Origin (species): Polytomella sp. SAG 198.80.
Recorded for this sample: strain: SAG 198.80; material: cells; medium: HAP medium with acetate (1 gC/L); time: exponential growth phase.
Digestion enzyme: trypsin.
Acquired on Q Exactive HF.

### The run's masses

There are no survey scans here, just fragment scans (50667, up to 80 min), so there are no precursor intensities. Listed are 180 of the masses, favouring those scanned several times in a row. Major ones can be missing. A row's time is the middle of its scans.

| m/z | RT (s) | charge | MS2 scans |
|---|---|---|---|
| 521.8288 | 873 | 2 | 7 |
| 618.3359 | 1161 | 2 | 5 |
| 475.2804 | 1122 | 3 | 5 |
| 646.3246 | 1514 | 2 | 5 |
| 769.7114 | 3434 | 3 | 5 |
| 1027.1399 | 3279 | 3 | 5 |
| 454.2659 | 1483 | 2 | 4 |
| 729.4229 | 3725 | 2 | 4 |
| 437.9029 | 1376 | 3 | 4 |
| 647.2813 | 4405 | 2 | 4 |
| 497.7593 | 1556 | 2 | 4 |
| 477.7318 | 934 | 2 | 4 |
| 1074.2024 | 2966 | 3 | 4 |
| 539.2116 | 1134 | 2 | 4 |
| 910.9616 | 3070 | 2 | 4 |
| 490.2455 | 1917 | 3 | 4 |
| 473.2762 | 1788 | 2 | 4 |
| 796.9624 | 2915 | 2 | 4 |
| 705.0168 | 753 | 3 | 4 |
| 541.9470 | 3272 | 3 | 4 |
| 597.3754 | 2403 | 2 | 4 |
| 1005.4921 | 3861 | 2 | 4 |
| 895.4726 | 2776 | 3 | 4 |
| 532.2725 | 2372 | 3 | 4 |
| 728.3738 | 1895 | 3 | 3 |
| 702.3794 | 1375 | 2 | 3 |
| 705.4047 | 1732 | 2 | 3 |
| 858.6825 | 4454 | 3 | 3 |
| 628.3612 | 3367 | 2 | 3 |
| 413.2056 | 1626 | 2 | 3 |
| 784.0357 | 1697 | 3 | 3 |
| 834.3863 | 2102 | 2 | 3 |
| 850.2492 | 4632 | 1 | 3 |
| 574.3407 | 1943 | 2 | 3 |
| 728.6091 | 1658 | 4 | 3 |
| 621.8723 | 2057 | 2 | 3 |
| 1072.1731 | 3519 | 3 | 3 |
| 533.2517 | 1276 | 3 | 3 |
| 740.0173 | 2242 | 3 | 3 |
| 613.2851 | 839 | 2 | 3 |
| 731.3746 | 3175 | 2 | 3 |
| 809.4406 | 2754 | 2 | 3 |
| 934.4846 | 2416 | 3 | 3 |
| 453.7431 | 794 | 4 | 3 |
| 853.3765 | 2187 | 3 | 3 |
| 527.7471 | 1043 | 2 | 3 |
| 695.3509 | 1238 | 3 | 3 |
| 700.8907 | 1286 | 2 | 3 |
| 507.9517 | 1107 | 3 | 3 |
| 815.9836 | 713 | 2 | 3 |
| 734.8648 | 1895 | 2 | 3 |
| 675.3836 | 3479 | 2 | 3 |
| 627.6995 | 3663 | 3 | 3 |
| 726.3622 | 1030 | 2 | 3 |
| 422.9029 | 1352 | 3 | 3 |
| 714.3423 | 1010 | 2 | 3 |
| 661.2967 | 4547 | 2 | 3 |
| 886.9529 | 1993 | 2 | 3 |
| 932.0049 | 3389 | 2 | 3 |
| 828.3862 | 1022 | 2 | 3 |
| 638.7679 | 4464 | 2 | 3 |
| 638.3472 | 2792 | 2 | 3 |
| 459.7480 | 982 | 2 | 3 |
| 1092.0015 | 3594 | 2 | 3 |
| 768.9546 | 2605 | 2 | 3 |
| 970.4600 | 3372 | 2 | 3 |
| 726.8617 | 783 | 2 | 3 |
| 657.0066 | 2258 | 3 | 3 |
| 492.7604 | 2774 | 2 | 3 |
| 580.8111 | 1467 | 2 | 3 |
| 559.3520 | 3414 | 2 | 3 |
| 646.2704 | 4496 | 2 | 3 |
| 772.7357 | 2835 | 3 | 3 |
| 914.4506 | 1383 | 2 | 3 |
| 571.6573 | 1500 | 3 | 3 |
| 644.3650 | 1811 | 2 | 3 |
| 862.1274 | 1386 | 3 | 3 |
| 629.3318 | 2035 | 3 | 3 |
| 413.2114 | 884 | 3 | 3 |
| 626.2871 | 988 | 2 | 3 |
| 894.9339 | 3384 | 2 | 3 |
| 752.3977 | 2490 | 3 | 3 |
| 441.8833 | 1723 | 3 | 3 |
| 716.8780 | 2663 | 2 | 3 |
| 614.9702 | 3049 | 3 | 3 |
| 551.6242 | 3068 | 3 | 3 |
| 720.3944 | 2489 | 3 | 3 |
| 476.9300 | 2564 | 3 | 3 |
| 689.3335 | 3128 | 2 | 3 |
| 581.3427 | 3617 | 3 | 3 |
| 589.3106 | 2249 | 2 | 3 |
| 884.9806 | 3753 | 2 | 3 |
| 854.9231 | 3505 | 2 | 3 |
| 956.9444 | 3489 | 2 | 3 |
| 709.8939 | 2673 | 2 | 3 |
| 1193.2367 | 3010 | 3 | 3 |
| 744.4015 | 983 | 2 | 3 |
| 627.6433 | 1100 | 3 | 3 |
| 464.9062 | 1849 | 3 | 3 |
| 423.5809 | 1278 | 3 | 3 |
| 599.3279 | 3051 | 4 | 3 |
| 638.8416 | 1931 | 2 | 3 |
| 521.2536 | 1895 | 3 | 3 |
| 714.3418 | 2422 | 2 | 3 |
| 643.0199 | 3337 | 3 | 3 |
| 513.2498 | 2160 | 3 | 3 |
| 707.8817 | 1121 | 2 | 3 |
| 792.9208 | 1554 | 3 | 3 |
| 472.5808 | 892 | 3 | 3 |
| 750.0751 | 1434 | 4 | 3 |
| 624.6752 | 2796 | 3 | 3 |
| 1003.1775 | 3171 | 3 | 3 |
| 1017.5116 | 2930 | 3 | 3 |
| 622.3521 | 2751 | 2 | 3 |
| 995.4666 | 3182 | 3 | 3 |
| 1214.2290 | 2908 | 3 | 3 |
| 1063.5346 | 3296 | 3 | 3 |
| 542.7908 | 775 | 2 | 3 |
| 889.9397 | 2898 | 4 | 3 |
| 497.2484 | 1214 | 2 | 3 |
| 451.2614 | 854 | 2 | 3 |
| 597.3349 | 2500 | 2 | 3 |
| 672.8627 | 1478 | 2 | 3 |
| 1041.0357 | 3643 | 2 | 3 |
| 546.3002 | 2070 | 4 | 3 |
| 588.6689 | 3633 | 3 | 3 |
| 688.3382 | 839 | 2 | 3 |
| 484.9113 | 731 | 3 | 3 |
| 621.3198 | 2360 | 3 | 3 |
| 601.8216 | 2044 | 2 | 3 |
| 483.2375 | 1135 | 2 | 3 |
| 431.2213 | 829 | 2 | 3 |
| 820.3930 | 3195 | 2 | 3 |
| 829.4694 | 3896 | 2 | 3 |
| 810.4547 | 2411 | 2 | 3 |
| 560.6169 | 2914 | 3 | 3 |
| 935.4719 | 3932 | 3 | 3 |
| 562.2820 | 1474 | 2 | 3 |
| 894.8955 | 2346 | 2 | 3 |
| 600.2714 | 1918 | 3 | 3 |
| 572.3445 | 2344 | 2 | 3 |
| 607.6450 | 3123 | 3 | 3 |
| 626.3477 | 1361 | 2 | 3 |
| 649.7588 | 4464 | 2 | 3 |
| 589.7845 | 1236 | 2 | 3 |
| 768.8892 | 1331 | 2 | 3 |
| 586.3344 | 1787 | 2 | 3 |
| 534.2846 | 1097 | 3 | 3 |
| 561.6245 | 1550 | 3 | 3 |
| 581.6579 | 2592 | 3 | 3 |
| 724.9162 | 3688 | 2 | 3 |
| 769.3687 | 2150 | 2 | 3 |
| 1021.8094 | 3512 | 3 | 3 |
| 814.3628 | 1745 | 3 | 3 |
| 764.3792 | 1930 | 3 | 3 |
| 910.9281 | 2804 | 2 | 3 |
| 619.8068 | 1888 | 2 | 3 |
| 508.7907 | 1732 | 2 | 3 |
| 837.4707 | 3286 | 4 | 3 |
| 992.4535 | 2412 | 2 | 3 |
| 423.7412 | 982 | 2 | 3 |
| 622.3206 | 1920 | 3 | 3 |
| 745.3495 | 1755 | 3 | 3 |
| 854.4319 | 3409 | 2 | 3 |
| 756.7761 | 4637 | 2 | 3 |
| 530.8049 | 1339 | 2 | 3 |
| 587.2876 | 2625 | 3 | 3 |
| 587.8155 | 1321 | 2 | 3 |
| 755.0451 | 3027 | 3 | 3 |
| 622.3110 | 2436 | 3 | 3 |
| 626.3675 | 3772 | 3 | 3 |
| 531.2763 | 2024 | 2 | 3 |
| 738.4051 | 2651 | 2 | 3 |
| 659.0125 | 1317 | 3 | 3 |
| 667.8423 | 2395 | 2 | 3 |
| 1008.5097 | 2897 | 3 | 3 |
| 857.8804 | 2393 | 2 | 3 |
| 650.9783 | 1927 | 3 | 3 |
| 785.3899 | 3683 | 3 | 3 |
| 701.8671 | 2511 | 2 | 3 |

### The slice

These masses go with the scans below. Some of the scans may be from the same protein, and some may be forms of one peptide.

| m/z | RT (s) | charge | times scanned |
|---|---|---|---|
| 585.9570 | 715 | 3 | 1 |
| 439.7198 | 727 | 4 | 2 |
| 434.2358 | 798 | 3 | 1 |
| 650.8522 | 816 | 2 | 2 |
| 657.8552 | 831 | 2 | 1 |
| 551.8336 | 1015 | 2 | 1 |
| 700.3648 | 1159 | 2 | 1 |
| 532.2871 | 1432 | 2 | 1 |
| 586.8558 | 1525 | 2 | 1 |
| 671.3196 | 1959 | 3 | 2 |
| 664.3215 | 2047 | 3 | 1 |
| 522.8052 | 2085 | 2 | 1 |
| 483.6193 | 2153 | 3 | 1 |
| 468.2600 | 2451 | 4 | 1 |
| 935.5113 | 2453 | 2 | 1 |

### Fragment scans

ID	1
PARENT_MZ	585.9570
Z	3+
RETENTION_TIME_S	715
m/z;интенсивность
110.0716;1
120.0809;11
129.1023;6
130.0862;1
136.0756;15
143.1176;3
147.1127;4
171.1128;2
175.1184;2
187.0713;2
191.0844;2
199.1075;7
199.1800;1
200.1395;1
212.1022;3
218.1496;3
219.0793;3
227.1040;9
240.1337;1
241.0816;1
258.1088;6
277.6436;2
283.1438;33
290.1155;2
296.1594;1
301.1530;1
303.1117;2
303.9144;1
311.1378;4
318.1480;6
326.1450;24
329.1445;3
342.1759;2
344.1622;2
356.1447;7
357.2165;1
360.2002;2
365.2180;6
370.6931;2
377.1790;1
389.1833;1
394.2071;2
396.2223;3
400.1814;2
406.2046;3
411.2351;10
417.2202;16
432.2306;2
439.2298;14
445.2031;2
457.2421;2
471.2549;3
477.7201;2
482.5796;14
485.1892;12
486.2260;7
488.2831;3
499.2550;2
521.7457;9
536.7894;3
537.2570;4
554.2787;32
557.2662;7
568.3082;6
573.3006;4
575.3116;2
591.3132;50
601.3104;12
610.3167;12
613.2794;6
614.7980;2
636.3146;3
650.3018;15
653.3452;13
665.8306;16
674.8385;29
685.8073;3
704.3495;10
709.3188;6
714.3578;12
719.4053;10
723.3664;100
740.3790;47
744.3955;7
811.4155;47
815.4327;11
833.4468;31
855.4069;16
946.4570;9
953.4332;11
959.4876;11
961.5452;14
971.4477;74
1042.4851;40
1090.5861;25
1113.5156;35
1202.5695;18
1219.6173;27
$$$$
Matched peaks:
mz,ion
147.11,y1
218.15,y2
365.22,y3
591.31,y5
296.16,y5²⁺
719.41,y6
833.45,y7
961.55,y8
1090.59,y9
1219.62,y10
610.32,y10²⁺
674.84,y11²⁺
723.37,y12²⁺
482.58,y12³⁺
311.14,b2
129.10,y1-H2O
130.09,y1-NH3
200.14,y2-H2O
573.30,y5-H2O
815.43,y7-H2O
536.79,y9-H2O²⁺
601.31,y10-H2O²⁺
665.83,y11-H2O²⁺
714.36,y12-H2O²⁺
283.14,a2
199.11,int. PE-CO
227.10,int. PE
356.14,int. PEE
445.20,int. PEFA
485.19,int. PEEE
613.28,int. PEEEK
120.08,immonium F
136.08,immonium Y
First choice: FYPEEEKNKPEFAK
Reliability: confident
Alternative assignments: nothing close
Source protein: Phosphoglycerate kinase (A6XGS2, Polytomella parva)
Probable second peptide in the scan: GLM[Oxidation]AAGEAAC[Carbamidomethyl]ASVHGANR (3+), giving b2 171.11, y1 175.12, b3 318.15, y3 360.20, b4 389.18, y4 417.22, y5 554.28, y6 653.35, y7 740.38, y8 811.42, y9 971.45, y10 1042.49, y11 1113.52

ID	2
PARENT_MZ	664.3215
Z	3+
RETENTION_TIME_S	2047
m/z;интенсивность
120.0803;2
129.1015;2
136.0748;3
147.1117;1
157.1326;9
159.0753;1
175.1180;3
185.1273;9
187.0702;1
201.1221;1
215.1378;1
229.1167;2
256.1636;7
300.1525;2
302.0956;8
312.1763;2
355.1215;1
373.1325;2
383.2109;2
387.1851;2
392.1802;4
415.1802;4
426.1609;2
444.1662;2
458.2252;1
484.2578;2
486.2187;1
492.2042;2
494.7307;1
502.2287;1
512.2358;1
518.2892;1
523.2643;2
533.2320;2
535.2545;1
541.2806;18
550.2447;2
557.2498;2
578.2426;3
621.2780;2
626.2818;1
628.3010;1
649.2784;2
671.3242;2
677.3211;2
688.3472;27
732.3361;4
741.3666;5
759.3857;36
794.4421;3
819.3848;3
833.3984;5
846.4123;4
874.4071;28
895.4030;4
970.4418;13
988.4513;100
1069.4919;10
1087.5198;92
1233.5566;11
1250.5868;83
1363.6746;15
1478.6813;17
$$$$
Matched peaks:
mz,ion
175.12,y1
312.18,y2
383.21,y3
484.26,y4
541.28,y5
688.35,y6
759.39,y7
874.41,y8
988.45,y9
494.73,y9²⁺
1087.52,y10
1250.59,y11
1363.67,y12
1478.68,y13
185.13,b2
256.16,b3
741.37,b8
523.26,y5-H2O
671.32,y6-NH3
970.44,y9-H2O
486.22,y9-NH3²⁺
535.25,y10-H2O²⁺
1233.56,y11-NH3
895.40,y17-NH3²⁺
157.13,a2
159.08,int. GT
187.07,int. AN[Deamidated]
201.12,int. DL-CO
229.12,int. DL
300.15,int. ADL
302.10,int. N[Deamidated]AD
373.13,int. AN[Deamidated]AD
392.18,int. DLY
415.18,int. N[Deamidated]ADL
492.20,int. YVND
120.08,immonium F
136.07,immonium Y
First choice: ALAAN[Deamidated]ADLYVNDAFGTAHR
Reliability: probable
Alternative assignments: nothing close
Source protein: Phosphoglycerate kinase (A6XGS2, Polytomella parva)

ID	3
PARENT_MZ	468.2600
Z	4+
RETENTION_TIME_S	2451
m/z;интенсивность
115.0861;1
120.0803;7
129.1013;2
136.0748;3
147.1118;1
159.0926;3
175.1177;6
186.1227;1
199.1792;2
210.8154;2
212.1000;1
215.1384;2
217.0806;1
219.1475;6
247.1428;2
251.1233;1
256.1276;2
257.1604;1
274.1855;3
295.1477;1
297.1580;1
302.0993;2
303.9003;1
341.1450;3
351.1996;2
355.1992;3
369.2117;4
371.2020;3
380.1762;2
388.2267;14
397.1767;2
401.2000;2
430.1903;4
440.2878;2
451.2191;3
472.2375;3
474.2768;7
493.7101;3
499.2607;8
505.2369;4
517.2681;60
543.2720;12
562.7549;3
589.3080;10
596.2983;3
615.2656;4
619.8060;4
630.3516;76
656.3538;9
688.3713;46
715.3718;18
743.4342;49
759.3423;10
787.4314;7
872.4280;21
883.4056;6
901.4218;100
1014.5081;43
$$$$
Matched peaks:
mz,ion
175.12,y1
274.19,y2
388.23,y3
517.27,y4
630.35,y5
743.43,y6
472.24,b5
901.42,b9
451.22,b9²⁺
1014.51,b10
257.16,y2-NH3
371.20,y3-NH3
499.26,y4-H2O
212.10,b3-H2O
341.15,b4-H2O
883.41,b9-H2O
115.09,a2
217.08,int. SE
401.20,int. ASEL
430.19,int. KDGE
First choice: AASELKDGEILLLENVR
Reliability: confident
Alternative assignments: nothing close
Source protein: Phosphoglycerate kinase (A6XGS2, Polytomella parva)

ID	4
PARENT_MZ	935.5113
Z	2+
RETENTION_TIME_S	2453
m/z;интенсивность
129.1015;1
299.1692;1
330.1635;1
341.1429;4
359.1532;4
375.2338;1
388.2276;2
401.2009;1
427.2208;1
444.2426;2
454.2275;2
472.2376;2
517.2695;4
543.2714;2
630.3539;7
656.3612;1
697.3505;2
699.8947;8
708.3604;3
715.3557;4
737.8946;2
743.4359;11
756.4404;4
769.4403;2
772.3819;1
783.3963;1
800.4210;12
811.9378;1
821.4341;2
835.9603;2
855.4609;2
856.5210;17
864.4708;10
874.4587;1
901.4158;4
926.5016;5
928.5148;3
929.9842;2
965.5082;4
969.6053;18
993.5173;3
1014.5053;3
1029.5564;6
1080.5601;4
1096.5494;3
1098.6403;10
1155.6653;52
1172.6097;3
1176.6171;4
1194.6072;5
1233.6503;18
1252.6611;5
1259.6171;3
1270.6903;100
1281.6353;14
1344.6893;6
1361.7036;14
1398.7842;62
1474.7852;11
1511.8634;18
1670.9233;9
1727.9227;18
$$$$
Same neutral mass as scan 3, in a different charge state and at about the same time. Shared peaks include scan 3's b5, b9, b10, y3, y4, y5 and y6.
Matched peaks:
mz,ion
388.23,y3
517.27,y4
630.35,y5
743.44,y6
856.52,y7
969.61,y8
1098.64,y9
1155.67,y10
1270.69,y11
1398.78,y12
699.89,y12²⁺
1511.86,y13
756.44,y13²⁺
1727.92,y15
864.47,y15²⁺
359.15,b4
472.24,b5
715.36,b7
772.38,b8
901.42,b9
1014.51,b10
855.46,y15-H2O²⁺
341.14,b4-H2O
454.23,b5-H2O
697.35,b7-H2O
444.24,a5
926.50,prec-H2O²⁺
330.16,int. SEL
401.20,int. ASEL
First choice: AASELKDGEILLLENVR
Reliability: confident
Alternative assignments: nothing close
Source protein: Phosphoglycerate kinase (A6XGS2, Polytomella parva)
Probable second peptide in the scan: AVQQSTGTVAMGPVIQGFTKPVNDLSR (3+), giving b3 299.17, y3 375.23, y7 800.42, y8 928.51, y9 1029.56, y11 1233.65, y12 1361.70, y13 1474.79

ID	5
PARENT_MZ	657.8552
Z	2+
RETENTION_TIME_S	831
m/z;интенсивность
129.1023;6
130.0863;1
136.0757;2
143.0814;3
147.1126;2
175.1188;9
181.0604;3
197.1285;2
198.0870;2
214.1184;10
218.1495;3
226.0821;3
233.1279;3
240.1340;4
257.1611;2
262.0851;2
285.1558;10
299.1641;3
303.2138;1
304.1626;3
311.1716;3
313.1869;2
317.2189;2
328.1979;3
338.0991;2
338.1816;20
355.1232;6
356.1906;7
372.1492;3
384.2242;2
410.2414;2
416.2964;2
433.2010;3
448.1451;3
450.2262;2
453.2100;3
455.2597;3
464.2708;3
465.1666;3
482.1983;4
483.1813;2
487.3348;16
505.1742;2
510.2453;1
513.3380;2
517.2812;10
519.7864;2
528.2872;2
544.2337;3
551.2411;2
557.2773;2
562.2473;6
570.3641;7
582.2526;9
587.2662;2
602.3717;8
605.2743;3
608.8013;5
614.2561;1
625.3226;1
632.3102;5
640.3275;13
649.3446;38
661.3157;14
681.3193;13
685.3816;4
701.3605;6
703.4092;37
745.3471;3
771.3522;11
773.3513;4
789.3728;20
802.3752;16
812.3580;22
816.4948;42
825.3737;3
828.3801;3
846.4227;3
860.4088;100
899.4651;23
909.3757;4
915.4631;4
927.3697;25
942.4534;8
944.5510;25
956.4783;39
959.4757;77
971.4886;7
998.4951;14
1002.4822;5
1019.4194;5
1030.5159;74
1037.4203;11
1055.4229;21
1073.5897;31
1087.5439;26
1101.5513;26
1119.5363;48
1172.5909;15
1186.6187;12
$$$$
Matched peaks:
mz,ion
147.11,y1
218.15,y2
317.22,y3
513.34,y5
570.36,y6
1087.54,y10
1186.62,y11
745.35,b6
802.38,b7
998.50,b9
129.10,y1-H2O
130.09,y1-NH3
614.26,b5-H2O
649.34,prec-NH3²⁺
First choice: KVDDC[Propionamide]IGPVVAK
Reliability: possible
Alternative assignments: nothing close
Source protein: Phosphoglycerate kinase (A6XGS2, Polytomella parva), if the peptide is right

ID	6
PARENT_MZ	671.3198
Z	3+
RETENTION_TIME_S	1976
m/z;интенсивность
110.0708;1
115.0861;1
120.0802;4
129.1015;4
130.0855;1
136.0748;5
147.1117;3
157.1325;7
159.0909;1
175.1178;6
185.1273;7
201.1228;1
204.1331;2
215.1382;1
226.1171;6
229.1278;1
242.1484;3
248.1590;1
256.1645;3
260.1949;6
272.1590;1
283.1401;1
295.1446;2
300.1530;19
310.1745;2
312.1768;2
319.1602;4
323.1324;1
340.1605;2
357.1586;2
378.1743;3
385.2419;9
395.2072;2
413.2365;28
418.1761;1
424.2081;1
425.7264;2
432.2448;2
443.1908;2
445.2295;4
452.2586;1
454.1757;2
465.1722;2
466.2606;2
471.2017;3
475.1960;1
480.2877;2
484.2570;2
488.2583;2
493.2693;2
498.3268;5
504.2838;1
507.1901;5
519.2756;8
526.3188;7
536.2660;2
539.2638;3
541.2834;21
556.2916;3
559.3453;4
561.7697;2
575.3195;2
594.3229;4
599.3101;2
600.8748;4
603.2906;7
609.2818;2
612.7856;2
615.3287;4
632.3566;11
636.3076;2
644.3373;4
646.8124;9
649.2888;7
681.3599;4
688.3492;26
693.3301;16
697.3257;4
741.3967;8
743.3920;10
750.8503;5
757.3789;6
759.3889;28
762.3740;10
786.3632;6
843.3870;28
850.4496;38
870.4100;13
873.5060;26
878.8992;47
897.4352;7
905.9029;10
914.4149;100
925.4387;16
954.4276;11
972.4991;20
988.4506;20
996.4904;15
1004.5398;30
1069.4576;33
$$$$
Against scan 2, the neutral mass is about 20.99 Da heavier. Shared peaks include scan 2's b3, y1, y2, y4, y5, y6, y7 and y9. Moved by the same mass: that scan's b8 to 762.37.
Matched peaks:
mz,ion
175.12,y1
312.18,y2
484.26,y4
541.28,y5
688.35,y6
759.39,y7
988.45,y9
750.85,y13²⁺
786.36,y14²⁺
843.39,y15²⁺
878.90,y16²⁺
914.41,y17²⁺
185.13,b2
256.16,b3
649.29,b7
762.37,b8
925.44,b9
905.90,y17-NH3²⁺
157.13,a2
897.44,a9
110.07,immonium H
120.08,immonium F
136.07,immonium Y
First choice: ALAANADLYVNDAFGTAHR, carrying a sodium ion in place of a proton (+21.982 Da) at an undetermined site
Reliability: probable
Alternative assignments: nothing close
Source protein: Phosphoglycerate kinase (A6XGS2, Polytomella parva)

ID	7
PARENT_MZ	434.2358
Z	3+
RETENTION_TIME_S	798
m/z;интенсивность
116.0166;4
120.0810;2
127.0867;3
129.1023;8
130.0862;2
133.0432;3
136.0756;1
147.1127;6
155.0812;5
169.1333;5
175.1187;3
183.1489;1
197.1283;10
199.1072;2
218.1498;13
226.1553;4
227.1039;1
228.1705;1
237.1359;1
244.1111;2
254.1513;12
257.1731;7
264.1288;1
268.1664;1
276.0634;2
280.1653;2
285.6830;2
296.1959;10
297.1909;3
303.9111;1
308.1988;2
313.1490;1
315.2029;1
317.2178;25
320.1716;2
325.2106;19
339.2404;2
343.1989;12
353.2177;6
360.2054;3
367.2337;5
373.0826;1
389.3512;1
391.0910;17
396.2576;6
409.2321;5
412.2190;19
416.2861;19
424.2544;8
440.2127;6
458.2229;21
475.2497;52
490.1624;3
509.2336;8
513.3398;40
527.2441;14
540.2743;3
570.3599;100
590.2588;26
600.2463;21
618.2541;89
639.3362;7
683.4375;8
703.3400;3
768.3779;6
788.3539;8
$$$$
Matched peaks:
mz,ion
147.11,y1
218.15,y2
317.22,y3
416.29,y4
513.34,y5
257.17,y5²⁺
570.36,y6
285.68,y6²⁺
683.44,y7
320.17,y9³⁺
228.17,b2
343.20,b3
458.22,b4
618.25,b5
788.35,b7
129.10,y1-H2O
130.09,y1-NH3
440.21,b4-H2O
600.25,b5-H2O
315.20,a3
590.26,a5
127.09,int. GP-CO
155.08,int. GP
169.13,int. PV-CO
197.13,int. PV
254.15,int. GPV
268.17,int. IGP
276.06,int. DC[Carbamidomethyl]
296.20,int. PVV
353.22,int. GPVV
367.23,int. IGPV
391.09,int. DDC[Carbamidomethyl]
490.16,int. VDDC[Carbamidomethyl]
133.04,immonium C(cam)
First choice: KVDDC[Carbamidomethyl]IGPVVAK
Reliability: confident
Alternative assignments: nothing close
Source protein: Phosphoglycerate kinase (A6XGS2, Polytomella parva)

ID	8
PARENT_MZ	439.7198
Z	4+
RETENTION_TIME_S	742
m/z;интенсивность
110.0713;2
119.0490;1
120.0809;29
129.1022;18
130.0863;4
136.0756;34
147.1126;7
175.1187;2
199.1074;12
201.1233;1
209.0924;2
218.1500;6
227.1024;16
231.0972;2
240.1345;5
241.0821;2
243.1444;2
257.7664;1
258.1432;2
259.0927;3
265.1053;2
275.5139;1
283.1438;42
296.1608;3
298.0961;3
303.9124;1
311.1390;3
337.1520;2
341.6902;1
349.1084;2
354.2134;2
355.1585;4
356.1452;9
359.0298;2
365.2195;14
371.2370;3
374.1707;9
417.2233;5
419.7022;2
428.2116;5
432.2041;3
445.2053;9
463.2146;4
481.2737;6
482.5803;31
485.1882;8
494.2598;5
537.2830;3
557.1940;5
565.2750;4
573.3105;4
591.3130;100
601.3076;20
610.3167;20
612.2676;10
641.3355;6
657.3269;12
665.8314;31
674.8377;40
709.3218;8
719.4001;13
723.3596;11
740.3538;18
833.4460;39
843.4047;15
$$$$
The same neutral mass as scan 1, in a different charge state and at about the same time. Recurring here: scan 1's y5, y5²⁺, y6, y7, y10²⁺, y11²⁺, y12²⁺ and y12³⁺.
Matched peaks:
mz,ion
147.11,y1
218.15,y2
365.22,y3
494.26,y4
591.31,y5
296.16,y5²⁺
719.40,y6
833.45,y7
417.22,y7²⁺
481.27,y8²⁺
610.32,y10²⁺
674.84,y11²⁺
723.36,y12²⁺
482.58,y12³⁺
311.14,b2
129.10,y1-H2O
130.09,y1-NH3
201.12,y2-NH3
573.31,y5-H2O
537.28,y9-NH3²⁺
601.31,y10-H2O²⁺
665.83,y11-H2O²⁺
283.14,a2
199.11,int. PE-CO
209.09,int. PE-H2O
227.10,int. PE
231.10,int. EE-CO
240.13,int. EK-H2O
241.08,int. EE-H2O
243.14,int. KN
258.14,int. EK
259.09,int. EE
356.15,int. PEE
371.24,int. KNK
374.17,int. PEF
445.21,int. PEFA
485.19,int. PEEE
120.08,immonium F
136.08,immonium Y
First choice: FYPEEEKNKPEFAK
Reliability: confident
Alternative assignments: nothing close
Source protein: Phosphoglycerate kinase (A6XGS2, Polytomella parva)

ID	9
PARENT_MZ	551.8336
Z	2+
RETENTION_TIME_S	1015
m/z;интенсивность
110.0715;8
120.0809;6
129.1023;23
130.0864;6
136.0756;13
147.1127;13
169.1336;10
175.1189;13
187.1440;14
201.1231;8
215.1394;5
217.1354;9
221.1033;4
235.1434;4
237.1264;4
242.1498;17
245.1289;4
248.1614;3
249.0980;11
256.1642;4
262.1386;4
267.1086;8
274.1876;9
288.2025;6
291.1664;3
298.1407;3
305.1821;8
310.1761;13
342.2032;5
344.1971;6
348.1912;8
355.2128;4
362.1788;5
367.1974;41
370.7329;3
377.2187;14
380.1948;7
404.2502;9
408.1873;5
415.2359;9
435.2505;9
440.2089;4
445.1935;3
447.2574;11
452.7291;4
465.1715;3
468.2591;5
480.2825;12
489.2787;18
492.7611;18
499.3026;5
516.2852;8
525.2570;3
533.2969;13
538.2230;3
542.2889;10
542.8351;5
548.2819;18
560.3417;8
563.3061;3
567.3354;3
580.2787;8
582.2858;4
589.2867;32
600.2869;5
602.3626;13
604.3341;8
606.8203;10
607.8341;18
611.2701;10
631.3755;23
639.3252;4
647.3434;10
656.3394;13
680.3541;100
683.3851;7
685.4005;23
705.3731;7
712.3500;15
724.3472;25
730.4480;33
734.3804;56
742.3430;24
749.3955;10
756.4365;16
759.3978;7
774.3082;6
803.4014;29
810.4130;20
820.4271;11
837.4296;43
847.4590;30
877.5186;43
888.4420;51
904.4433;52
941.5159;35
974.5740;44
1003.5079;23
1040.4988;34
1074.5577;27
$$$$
Matched peaks:
mz,ion
147.11,y1
291.17,y3
348.19,y4
447.26,y5
560.34,y6
631.38,y7
730.45,y8
877.52,y9
974.57,y10
129.10,y1-H2O
130.09,y1-NH3
355.21,b3-H2O
542.84,prec-H2O²⁺
120.08,immonium F
First choice: KPFVAIVGGSK
Reliability: probable
Alternative assignments: nothing close
Source protein: Phosphoglycerate kinase (A6XGS2, Polytomella parva)

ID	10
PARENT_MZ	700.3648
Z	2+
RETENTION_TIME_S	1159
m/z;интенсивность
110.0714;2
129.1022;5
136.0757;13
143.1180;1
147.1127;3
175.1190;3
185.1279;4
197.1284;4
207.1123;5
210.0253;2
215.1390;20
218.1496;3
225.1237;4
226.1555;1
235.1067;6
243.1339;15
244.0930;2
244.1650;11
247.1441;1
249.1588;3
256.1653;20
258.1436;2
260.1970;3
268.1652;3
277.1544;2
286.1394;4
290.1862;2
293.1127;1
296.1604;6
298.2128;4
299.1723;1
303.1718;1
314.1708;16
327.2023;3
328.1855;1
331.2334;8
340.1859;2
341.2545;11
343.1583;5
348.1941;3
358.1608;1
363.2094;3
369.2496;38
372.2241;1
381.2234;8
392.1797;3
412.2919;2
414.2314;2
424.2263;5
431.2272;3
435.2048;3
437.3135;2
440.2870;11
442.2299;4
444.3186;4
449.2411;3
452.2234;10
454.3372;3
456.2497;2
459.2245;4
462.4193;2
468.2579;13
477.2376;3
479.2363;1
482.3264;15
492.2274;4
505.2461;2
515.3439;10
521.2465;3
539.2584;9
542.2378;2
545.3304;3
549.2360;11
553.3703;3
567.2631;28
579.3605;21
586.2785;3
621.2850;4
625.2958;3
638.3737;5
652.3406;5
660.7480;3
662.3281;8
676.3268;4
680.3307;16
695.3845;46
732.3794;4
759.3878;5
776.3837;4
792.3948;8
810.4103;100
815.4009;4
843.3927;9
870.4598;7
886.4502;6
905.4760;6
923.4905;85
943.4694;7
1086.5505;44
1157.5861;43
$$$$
Matched peaks:
mz,ion
147.11,y1
244.17,y2
381.22,y3
468.26,y4
695.38,y7
348.19,y7²⁺
810.41,y8
923.49,y9
1086.55,y10
1157.59,y11
243.13,b2
314.17,b3
477.24,b4
129.10,y1-H2O
226.16,y2-H2O
792.39,y8-H2O
905.48,y9-H2O
225.12,b2-H2O
296.16,b3-H2O
459.22,b4-H2O
815.40,b8-H2O
215.14,a2
449.24,a4
185.13,int. LA
207.11,int. AY-CO
235.11,int. AY
244.09,int. DGA
249.16,int. YL-CO
258.14,int. AVS
277.15,int. YL
286.14,int. LDG
343.16,int. DGAV
392.18,int. YLD
110.07,immonium H
136.08,immonium Y
First choice: ELAYLDGAVSHPK
Reliability: confident
Alternative assignments: nothing close
Source protein: Phosphoglycerate kinase (A6XGS2, Polytomella parva)

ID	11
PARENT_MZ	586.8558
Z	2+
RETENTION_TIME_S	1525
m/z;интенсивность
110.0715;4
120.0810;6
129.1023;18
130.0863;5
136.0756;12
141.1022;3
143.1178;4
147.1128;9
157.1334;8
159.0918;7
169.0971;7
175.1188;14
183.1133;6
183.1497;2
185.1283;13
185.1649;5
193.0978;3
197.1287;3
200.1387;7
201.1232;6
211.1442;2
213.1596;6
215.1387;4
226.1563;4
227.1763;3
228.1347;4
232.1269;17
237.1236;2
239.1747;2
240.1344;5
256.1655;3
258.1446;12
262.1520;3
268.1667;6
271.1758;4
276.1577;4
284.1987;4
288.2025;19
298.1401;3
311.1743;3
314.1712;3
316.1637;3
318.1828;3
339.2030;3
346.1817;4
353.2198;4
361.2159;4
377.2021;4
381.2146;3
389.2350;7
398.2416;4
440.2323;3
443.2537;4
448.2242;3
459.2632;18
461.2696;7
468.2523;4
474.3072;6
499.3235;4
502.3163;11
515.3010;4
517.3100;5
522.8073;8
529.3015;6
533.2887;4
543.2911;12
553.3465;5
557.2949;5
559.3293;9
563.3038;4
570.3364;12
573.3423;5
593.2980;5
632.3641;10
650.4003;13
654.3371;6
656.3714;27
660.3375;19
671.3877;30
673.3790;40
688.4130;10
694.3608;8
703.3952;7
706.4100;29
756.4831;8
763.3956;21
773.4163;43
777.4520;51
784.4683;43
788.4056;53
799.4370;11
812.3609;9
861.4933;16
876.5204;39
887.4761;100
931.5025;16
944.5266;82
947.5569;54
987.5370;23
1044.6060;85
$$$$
Matched peaks:
mz,ion
147.11,y1
276.16,y2
389.24,y3
502.32,y4
706.41,y6
777.45,y7
876.52,y8
947.56,y9
1044.61,y10
522.81,y10²⁺
226.16,b2
671.39,b7
784.47,b8
129.10,y1-H2O
130.09,y1-NH3
258.14,y2-H2O
632.36,y5-NH3
688.41,y6-H2O
228.13,int. VAG
268.17,int. PAV
318.18,int. GFL
339.20,int. PAVA
543.29,int. PAVAGF
120.08,immonium F
First choice: KPAVAGFLLEK
Reliability: confident
Alternative assignments: nothing close
Source protein: Phosphoglycerate kinase (A6XGS2, Polytomella parva)

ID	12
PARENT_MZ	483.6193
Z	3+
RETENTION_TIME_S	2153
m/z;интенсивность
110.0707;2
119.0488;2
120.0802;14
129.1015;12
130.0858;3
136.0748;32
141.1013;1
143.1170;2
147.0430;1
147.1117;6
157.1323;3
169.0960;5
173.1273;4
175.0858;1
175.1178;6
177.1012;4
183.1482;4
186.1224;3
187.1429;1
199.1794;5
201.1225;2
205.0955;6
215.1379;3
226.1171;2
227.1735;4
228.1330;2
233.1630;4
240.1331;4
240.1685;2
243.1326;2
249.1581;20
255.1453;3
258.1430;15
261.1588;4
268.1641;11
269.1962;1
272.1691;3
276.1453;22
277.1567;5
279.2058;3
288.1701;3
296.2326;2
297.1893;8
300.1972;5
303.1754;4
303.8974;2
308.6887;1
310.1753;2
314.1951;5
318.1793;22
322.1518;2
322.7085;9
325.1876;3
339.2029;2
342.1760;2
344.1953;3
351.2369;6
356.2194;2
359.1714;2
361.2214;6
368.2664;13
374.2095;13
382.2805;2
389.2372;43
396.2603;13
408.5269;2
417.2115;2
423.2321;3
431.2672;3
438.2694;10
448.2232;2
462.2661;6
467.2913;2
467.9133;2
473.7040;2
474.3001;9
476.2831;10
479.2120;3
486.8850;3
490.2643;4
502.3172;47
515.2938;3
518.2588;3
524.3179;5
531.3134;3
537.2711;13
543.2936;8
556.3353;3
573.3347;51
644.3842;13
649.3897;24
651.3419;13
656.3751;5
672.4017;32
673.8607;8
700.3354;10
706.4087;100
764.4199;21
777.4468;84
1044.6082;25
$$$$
Against scan 11, this peptide measures about 276.14 Da heavier. The peaks in common include that scan's y1, y3, y4, y6, y7 and y10.
Matched peaks:
mz,ion
147.11,y1
389.24,y3
502.32,y4
649.39,y5
706.41,y6
777.45,y7
1044.61,y10
277.16,b2
573.33,b5
672.40,b6
129.10,y1-H2O
130.09,y1-NH3
258.14,y2-H2O
249.16,a2
141.10,int. PA-CO
169.10,int. PA
177.10,int. GF-CO
199.18,int. LL-CO
205.10,int. GF
215.14,int. LE-CO
227.17,int. LL
228.13,int. VAG
233.16,int. FL-CO
243.13,int. LE
261.16,int. FL
268.16,int. PAV
297.19,int. KPA
318.18,int. GFL
339.20,int. PAVA
396.26,int. KPAV
120.08,immonium F
136.07,immonium Y
First choice: YLKPAVAGFLLEK
Reliability: confident
Alternative assignments: nothing close
Source protein: Phosphoglycerate kinase (A6XGS2, Polytomella parva)

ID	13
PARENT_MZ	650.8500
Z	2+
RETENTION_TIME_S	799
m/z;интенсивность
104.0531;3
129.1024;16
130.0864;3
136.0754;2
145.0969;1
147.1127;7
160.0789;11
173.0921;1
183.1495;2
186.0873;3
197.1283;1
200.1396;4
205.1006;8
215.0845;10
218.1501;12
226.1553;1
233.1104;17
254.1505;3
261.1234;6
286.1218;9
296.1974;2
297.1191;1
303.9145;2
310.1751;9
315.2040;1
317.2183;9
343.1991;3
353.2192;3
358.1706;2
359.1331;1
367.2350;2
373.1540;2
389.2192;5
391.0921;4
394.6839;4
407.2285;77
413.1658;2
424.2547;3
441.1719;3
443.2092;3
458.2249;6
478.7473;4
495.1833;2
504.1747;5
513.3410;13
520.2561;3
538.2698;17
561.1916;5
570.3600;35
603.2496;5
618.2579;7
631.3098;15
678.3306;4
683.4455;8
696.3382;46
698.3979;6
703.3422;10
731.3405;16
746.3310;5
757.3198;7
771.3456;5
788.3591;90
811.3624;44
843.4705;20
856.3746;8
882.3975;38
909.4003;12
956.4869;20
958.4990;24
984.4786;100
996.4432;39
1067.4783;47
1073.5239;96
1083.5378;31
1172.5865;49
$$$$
The same neutral mass as scan 7, at another charge and at about the same time. The peaks in common include scan 7's b5, b7, y1, y2, y3, y5, y6 and y7.
Matched peaks:
mz,ion
147.11,y1
218.15,y2
317.22,y3
513.34,y5
570.36,y6
683.45,y7
843.47,y8
958.50,y9
1073.52,y10
1172.59,y11
343.20,b3
458.22,b4
618.26,b5
731.34,b6
788.36,b7
394.68,b7²⁺
443.21,b8²⁺
984.48,b9
1083.54,b10
129.10,y1-H2O
130.09,y1-NH3
200.14,y2-H2O
771.35,b7-NH3
315.20,a3
703.34,a6
956.49,a9
197.13,int. PV
254.15,int. GPV
296.20,int. PVV
353.22,int. GPVV
367.24,int. IGPV
391.09,int. DDC[Carbamidomethyl]
504.17,int. DDC[Carbamidomethyl]I
First choice: KVDDC[Carbamidomethyl]IGPVVAK
Reliability: confident
Alternative assignments: nothing close
Source protein: Phosphoglycerate kinase (A6XGS2, Polytomella parva)
Probable second peptide in the scan: MTANADGTMPYK (2+), giving y2 310.18, y3 407.23, y4 538.27, y6 696.34, y7 811.36, y8 882.40, y9 996.44, y10 1067.48

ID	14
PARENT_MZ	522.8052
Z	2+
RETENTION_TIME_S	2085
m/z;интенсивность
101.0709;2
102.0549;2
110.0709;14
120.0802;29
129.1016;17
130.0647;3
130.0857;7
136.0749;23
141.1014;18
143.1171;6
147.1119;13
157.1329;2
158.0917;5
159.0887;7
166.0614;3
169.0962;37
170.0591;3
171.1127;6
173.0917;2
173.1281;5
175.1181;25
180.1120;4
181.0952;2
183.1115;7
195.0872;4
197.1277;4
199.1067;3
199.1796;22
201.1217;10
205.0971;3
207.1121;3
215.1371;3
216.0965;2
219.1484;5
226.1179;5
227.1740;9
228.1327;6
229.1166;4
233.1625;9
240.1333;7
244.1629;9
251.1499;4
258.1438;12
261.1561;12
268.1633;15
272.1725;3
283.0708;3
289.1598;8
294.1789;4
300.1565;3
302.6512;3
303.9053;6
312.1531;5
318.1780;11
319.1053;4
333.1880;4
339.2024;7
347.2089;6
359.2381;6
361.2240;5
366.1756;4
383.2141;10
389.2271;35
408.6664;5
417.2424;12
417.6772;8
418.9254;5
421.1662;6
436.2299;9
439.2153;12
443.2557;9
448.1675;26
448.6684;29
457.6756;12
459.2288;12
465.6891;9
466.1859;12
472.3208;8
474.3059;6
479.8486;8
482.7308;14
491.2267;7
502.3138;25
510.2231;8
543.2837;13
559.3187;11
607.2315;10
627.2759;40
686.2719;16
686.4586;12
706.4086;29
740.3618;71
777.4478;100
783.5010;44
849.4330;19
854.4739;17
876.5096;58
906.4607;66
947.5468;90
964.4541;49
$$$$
Compared with scan 11, the neutral mass is about 128.10 Da lighter. The peaks in common include scan 11's y1, y4, y6, y7, y8 and y9. Moved by the same mass: that scan's b7 to 543.28 (b6 here).
Matched peaks:
mz,ion
147.11,y1
502.31,y4
706.41,y6
777.45,y7
389.23,y7²⁺
876.51,y8
947.55,y9
169.10,b2
268.16,b3
339.20,b4
543.28,b6
129.10,y1-H2O
130.09,y1-NH3
258.14,y2-H2O
141.10,a2
228.13,int. VAG
318.18,int. GFL
102.05,immonium E
120.08,immonium F
First choice: PAVAGFLLEK
Reliability: confident
Alternative assignments: nothing close
Source protein: Phosphoglycerate kinase (A6XGS2, Polytomella parva)

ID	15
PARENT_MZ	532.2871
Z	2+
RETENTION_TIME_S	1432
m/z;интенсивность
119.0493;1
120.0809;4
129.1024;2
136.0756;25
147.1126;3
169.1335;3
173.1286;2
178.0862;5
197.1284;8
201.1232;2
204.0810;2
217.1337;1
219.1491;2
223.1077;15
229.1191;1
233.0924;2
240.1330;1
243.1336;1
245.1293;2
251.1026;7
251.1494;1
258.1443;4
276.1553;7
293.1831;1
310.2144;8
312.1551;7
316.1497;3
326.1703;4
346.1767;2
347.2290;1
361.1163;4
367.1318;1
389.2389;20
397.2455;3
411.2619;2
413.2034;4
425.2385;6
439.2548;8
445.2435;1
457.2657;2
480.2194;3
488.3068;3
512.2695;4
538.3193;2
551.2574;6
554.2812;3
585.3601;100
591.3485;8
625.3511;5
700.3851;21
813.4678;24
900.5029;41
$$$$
Matched peaks:
mz,ion
147.11,y1
276.16,y2
389.24,y3
488.31,y4
585.36,y5
293.18,y5²⁺
700.39,y6
813.47,y7
900.50,y8
251.10,b2
129.10,y1-H2O
258.14,y2-H2O
233.09,b2-H2O
346.18,b3-H2O
223.11,a2
169.13,int. PV-CO
173.13,int. SL-CO
197.13,int. PV
201.12,int. SL
229.12,int. LD
243.13,int. IE
310.21,int. PVI
312.16,int. DPV
316.15,int. SLD
326.17,int. LDP
413.20,int. SLDP
425.24,int. LDPV
439.25,int. PVIE
136.08,immonium Y
First choice: YSLDPVIEK
Reliability: confident
Alternative assignments: nothing close
Source protein: Phosphoglycerate kinase (A6XGS2, Polytomella parva)

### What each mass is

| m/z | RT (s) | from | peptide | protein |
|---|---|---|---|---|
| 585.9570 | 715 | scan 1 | FYPEEEKNKPEFAK | Phosphoglycerate kinase (A6XGS2) |
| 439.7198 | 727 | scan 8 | FYPEEEKNKPEFAK | Phosphoglycerate kinase (A6XGS2) |
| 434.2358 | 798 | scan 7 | KVDDC[Carbamidomethyl]IGPVVAK | Phosphoglycerate kinase (A6XGS2) |
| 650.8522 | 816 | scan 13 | KVDDC[Carbamidomethyl]IGPVVAK | Phosphoglycerate kinase (A6XGS2) |
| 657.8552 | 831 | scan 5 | KVDDC[Propionamide]IGPVVAK (only a guess) | Phosphoglycerate kinase (A6XGS2), if the peptide is right |
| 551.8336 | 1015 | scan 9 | KPFVAIVGGSK | Phosphoglycerate kinase (A6XGS2) |
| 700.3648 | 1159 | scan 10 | ELAYLDGAVSHPK | Phosphoglycerate kinase (A6XGS2) |
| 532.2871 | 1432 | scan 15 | YSLDPVIEK | Phosphoglycerate kinase (A6XGS2) |
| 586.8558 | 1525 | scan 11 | KPAVAGFLLEK | Phosphoglycerate kinase (A6XGS2) |
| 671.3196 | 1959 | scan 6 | ALAANADLYVNDAFGTAHR with a sodium ion in place of a proton (+21.982 Da) (unlocalised) | Phosphoglycerate kinase (A6XGS2) |
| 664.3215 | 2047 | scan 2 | ALAAN[Deamidated]ADLYVNDAFGTAHR | Phosphoglycerate kinase (A6XGS2) |
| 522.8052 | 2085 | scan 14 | PAVAGFLLEK | Phosphoglycerate kinase (A6XGS2) |
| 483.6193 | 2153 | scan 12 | YLKPAVAGFLLEK | Phosphoglycerate kinase (A6XGS2) |
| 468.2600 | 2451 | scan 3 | AASELKDGEILLLENVR | Phosphoglycerate kinase (A6XGS2) |
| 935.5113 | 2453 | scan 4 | AASELKDGEILLLENVR | Phosphoglycerate kinase (A6XGS2) |

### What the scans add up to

- Scans 1, 2, 3, 4, 6, 7, 8, 9, 10, 11, 12, 13, 14 and 15: 10 peptides of Phosphoglycerate kinase (A6XGS2, Polytomella parva). These scans cover residues 111-119, 130-191 and 202-238 of its 259 residues. Scan 5 may belong here too.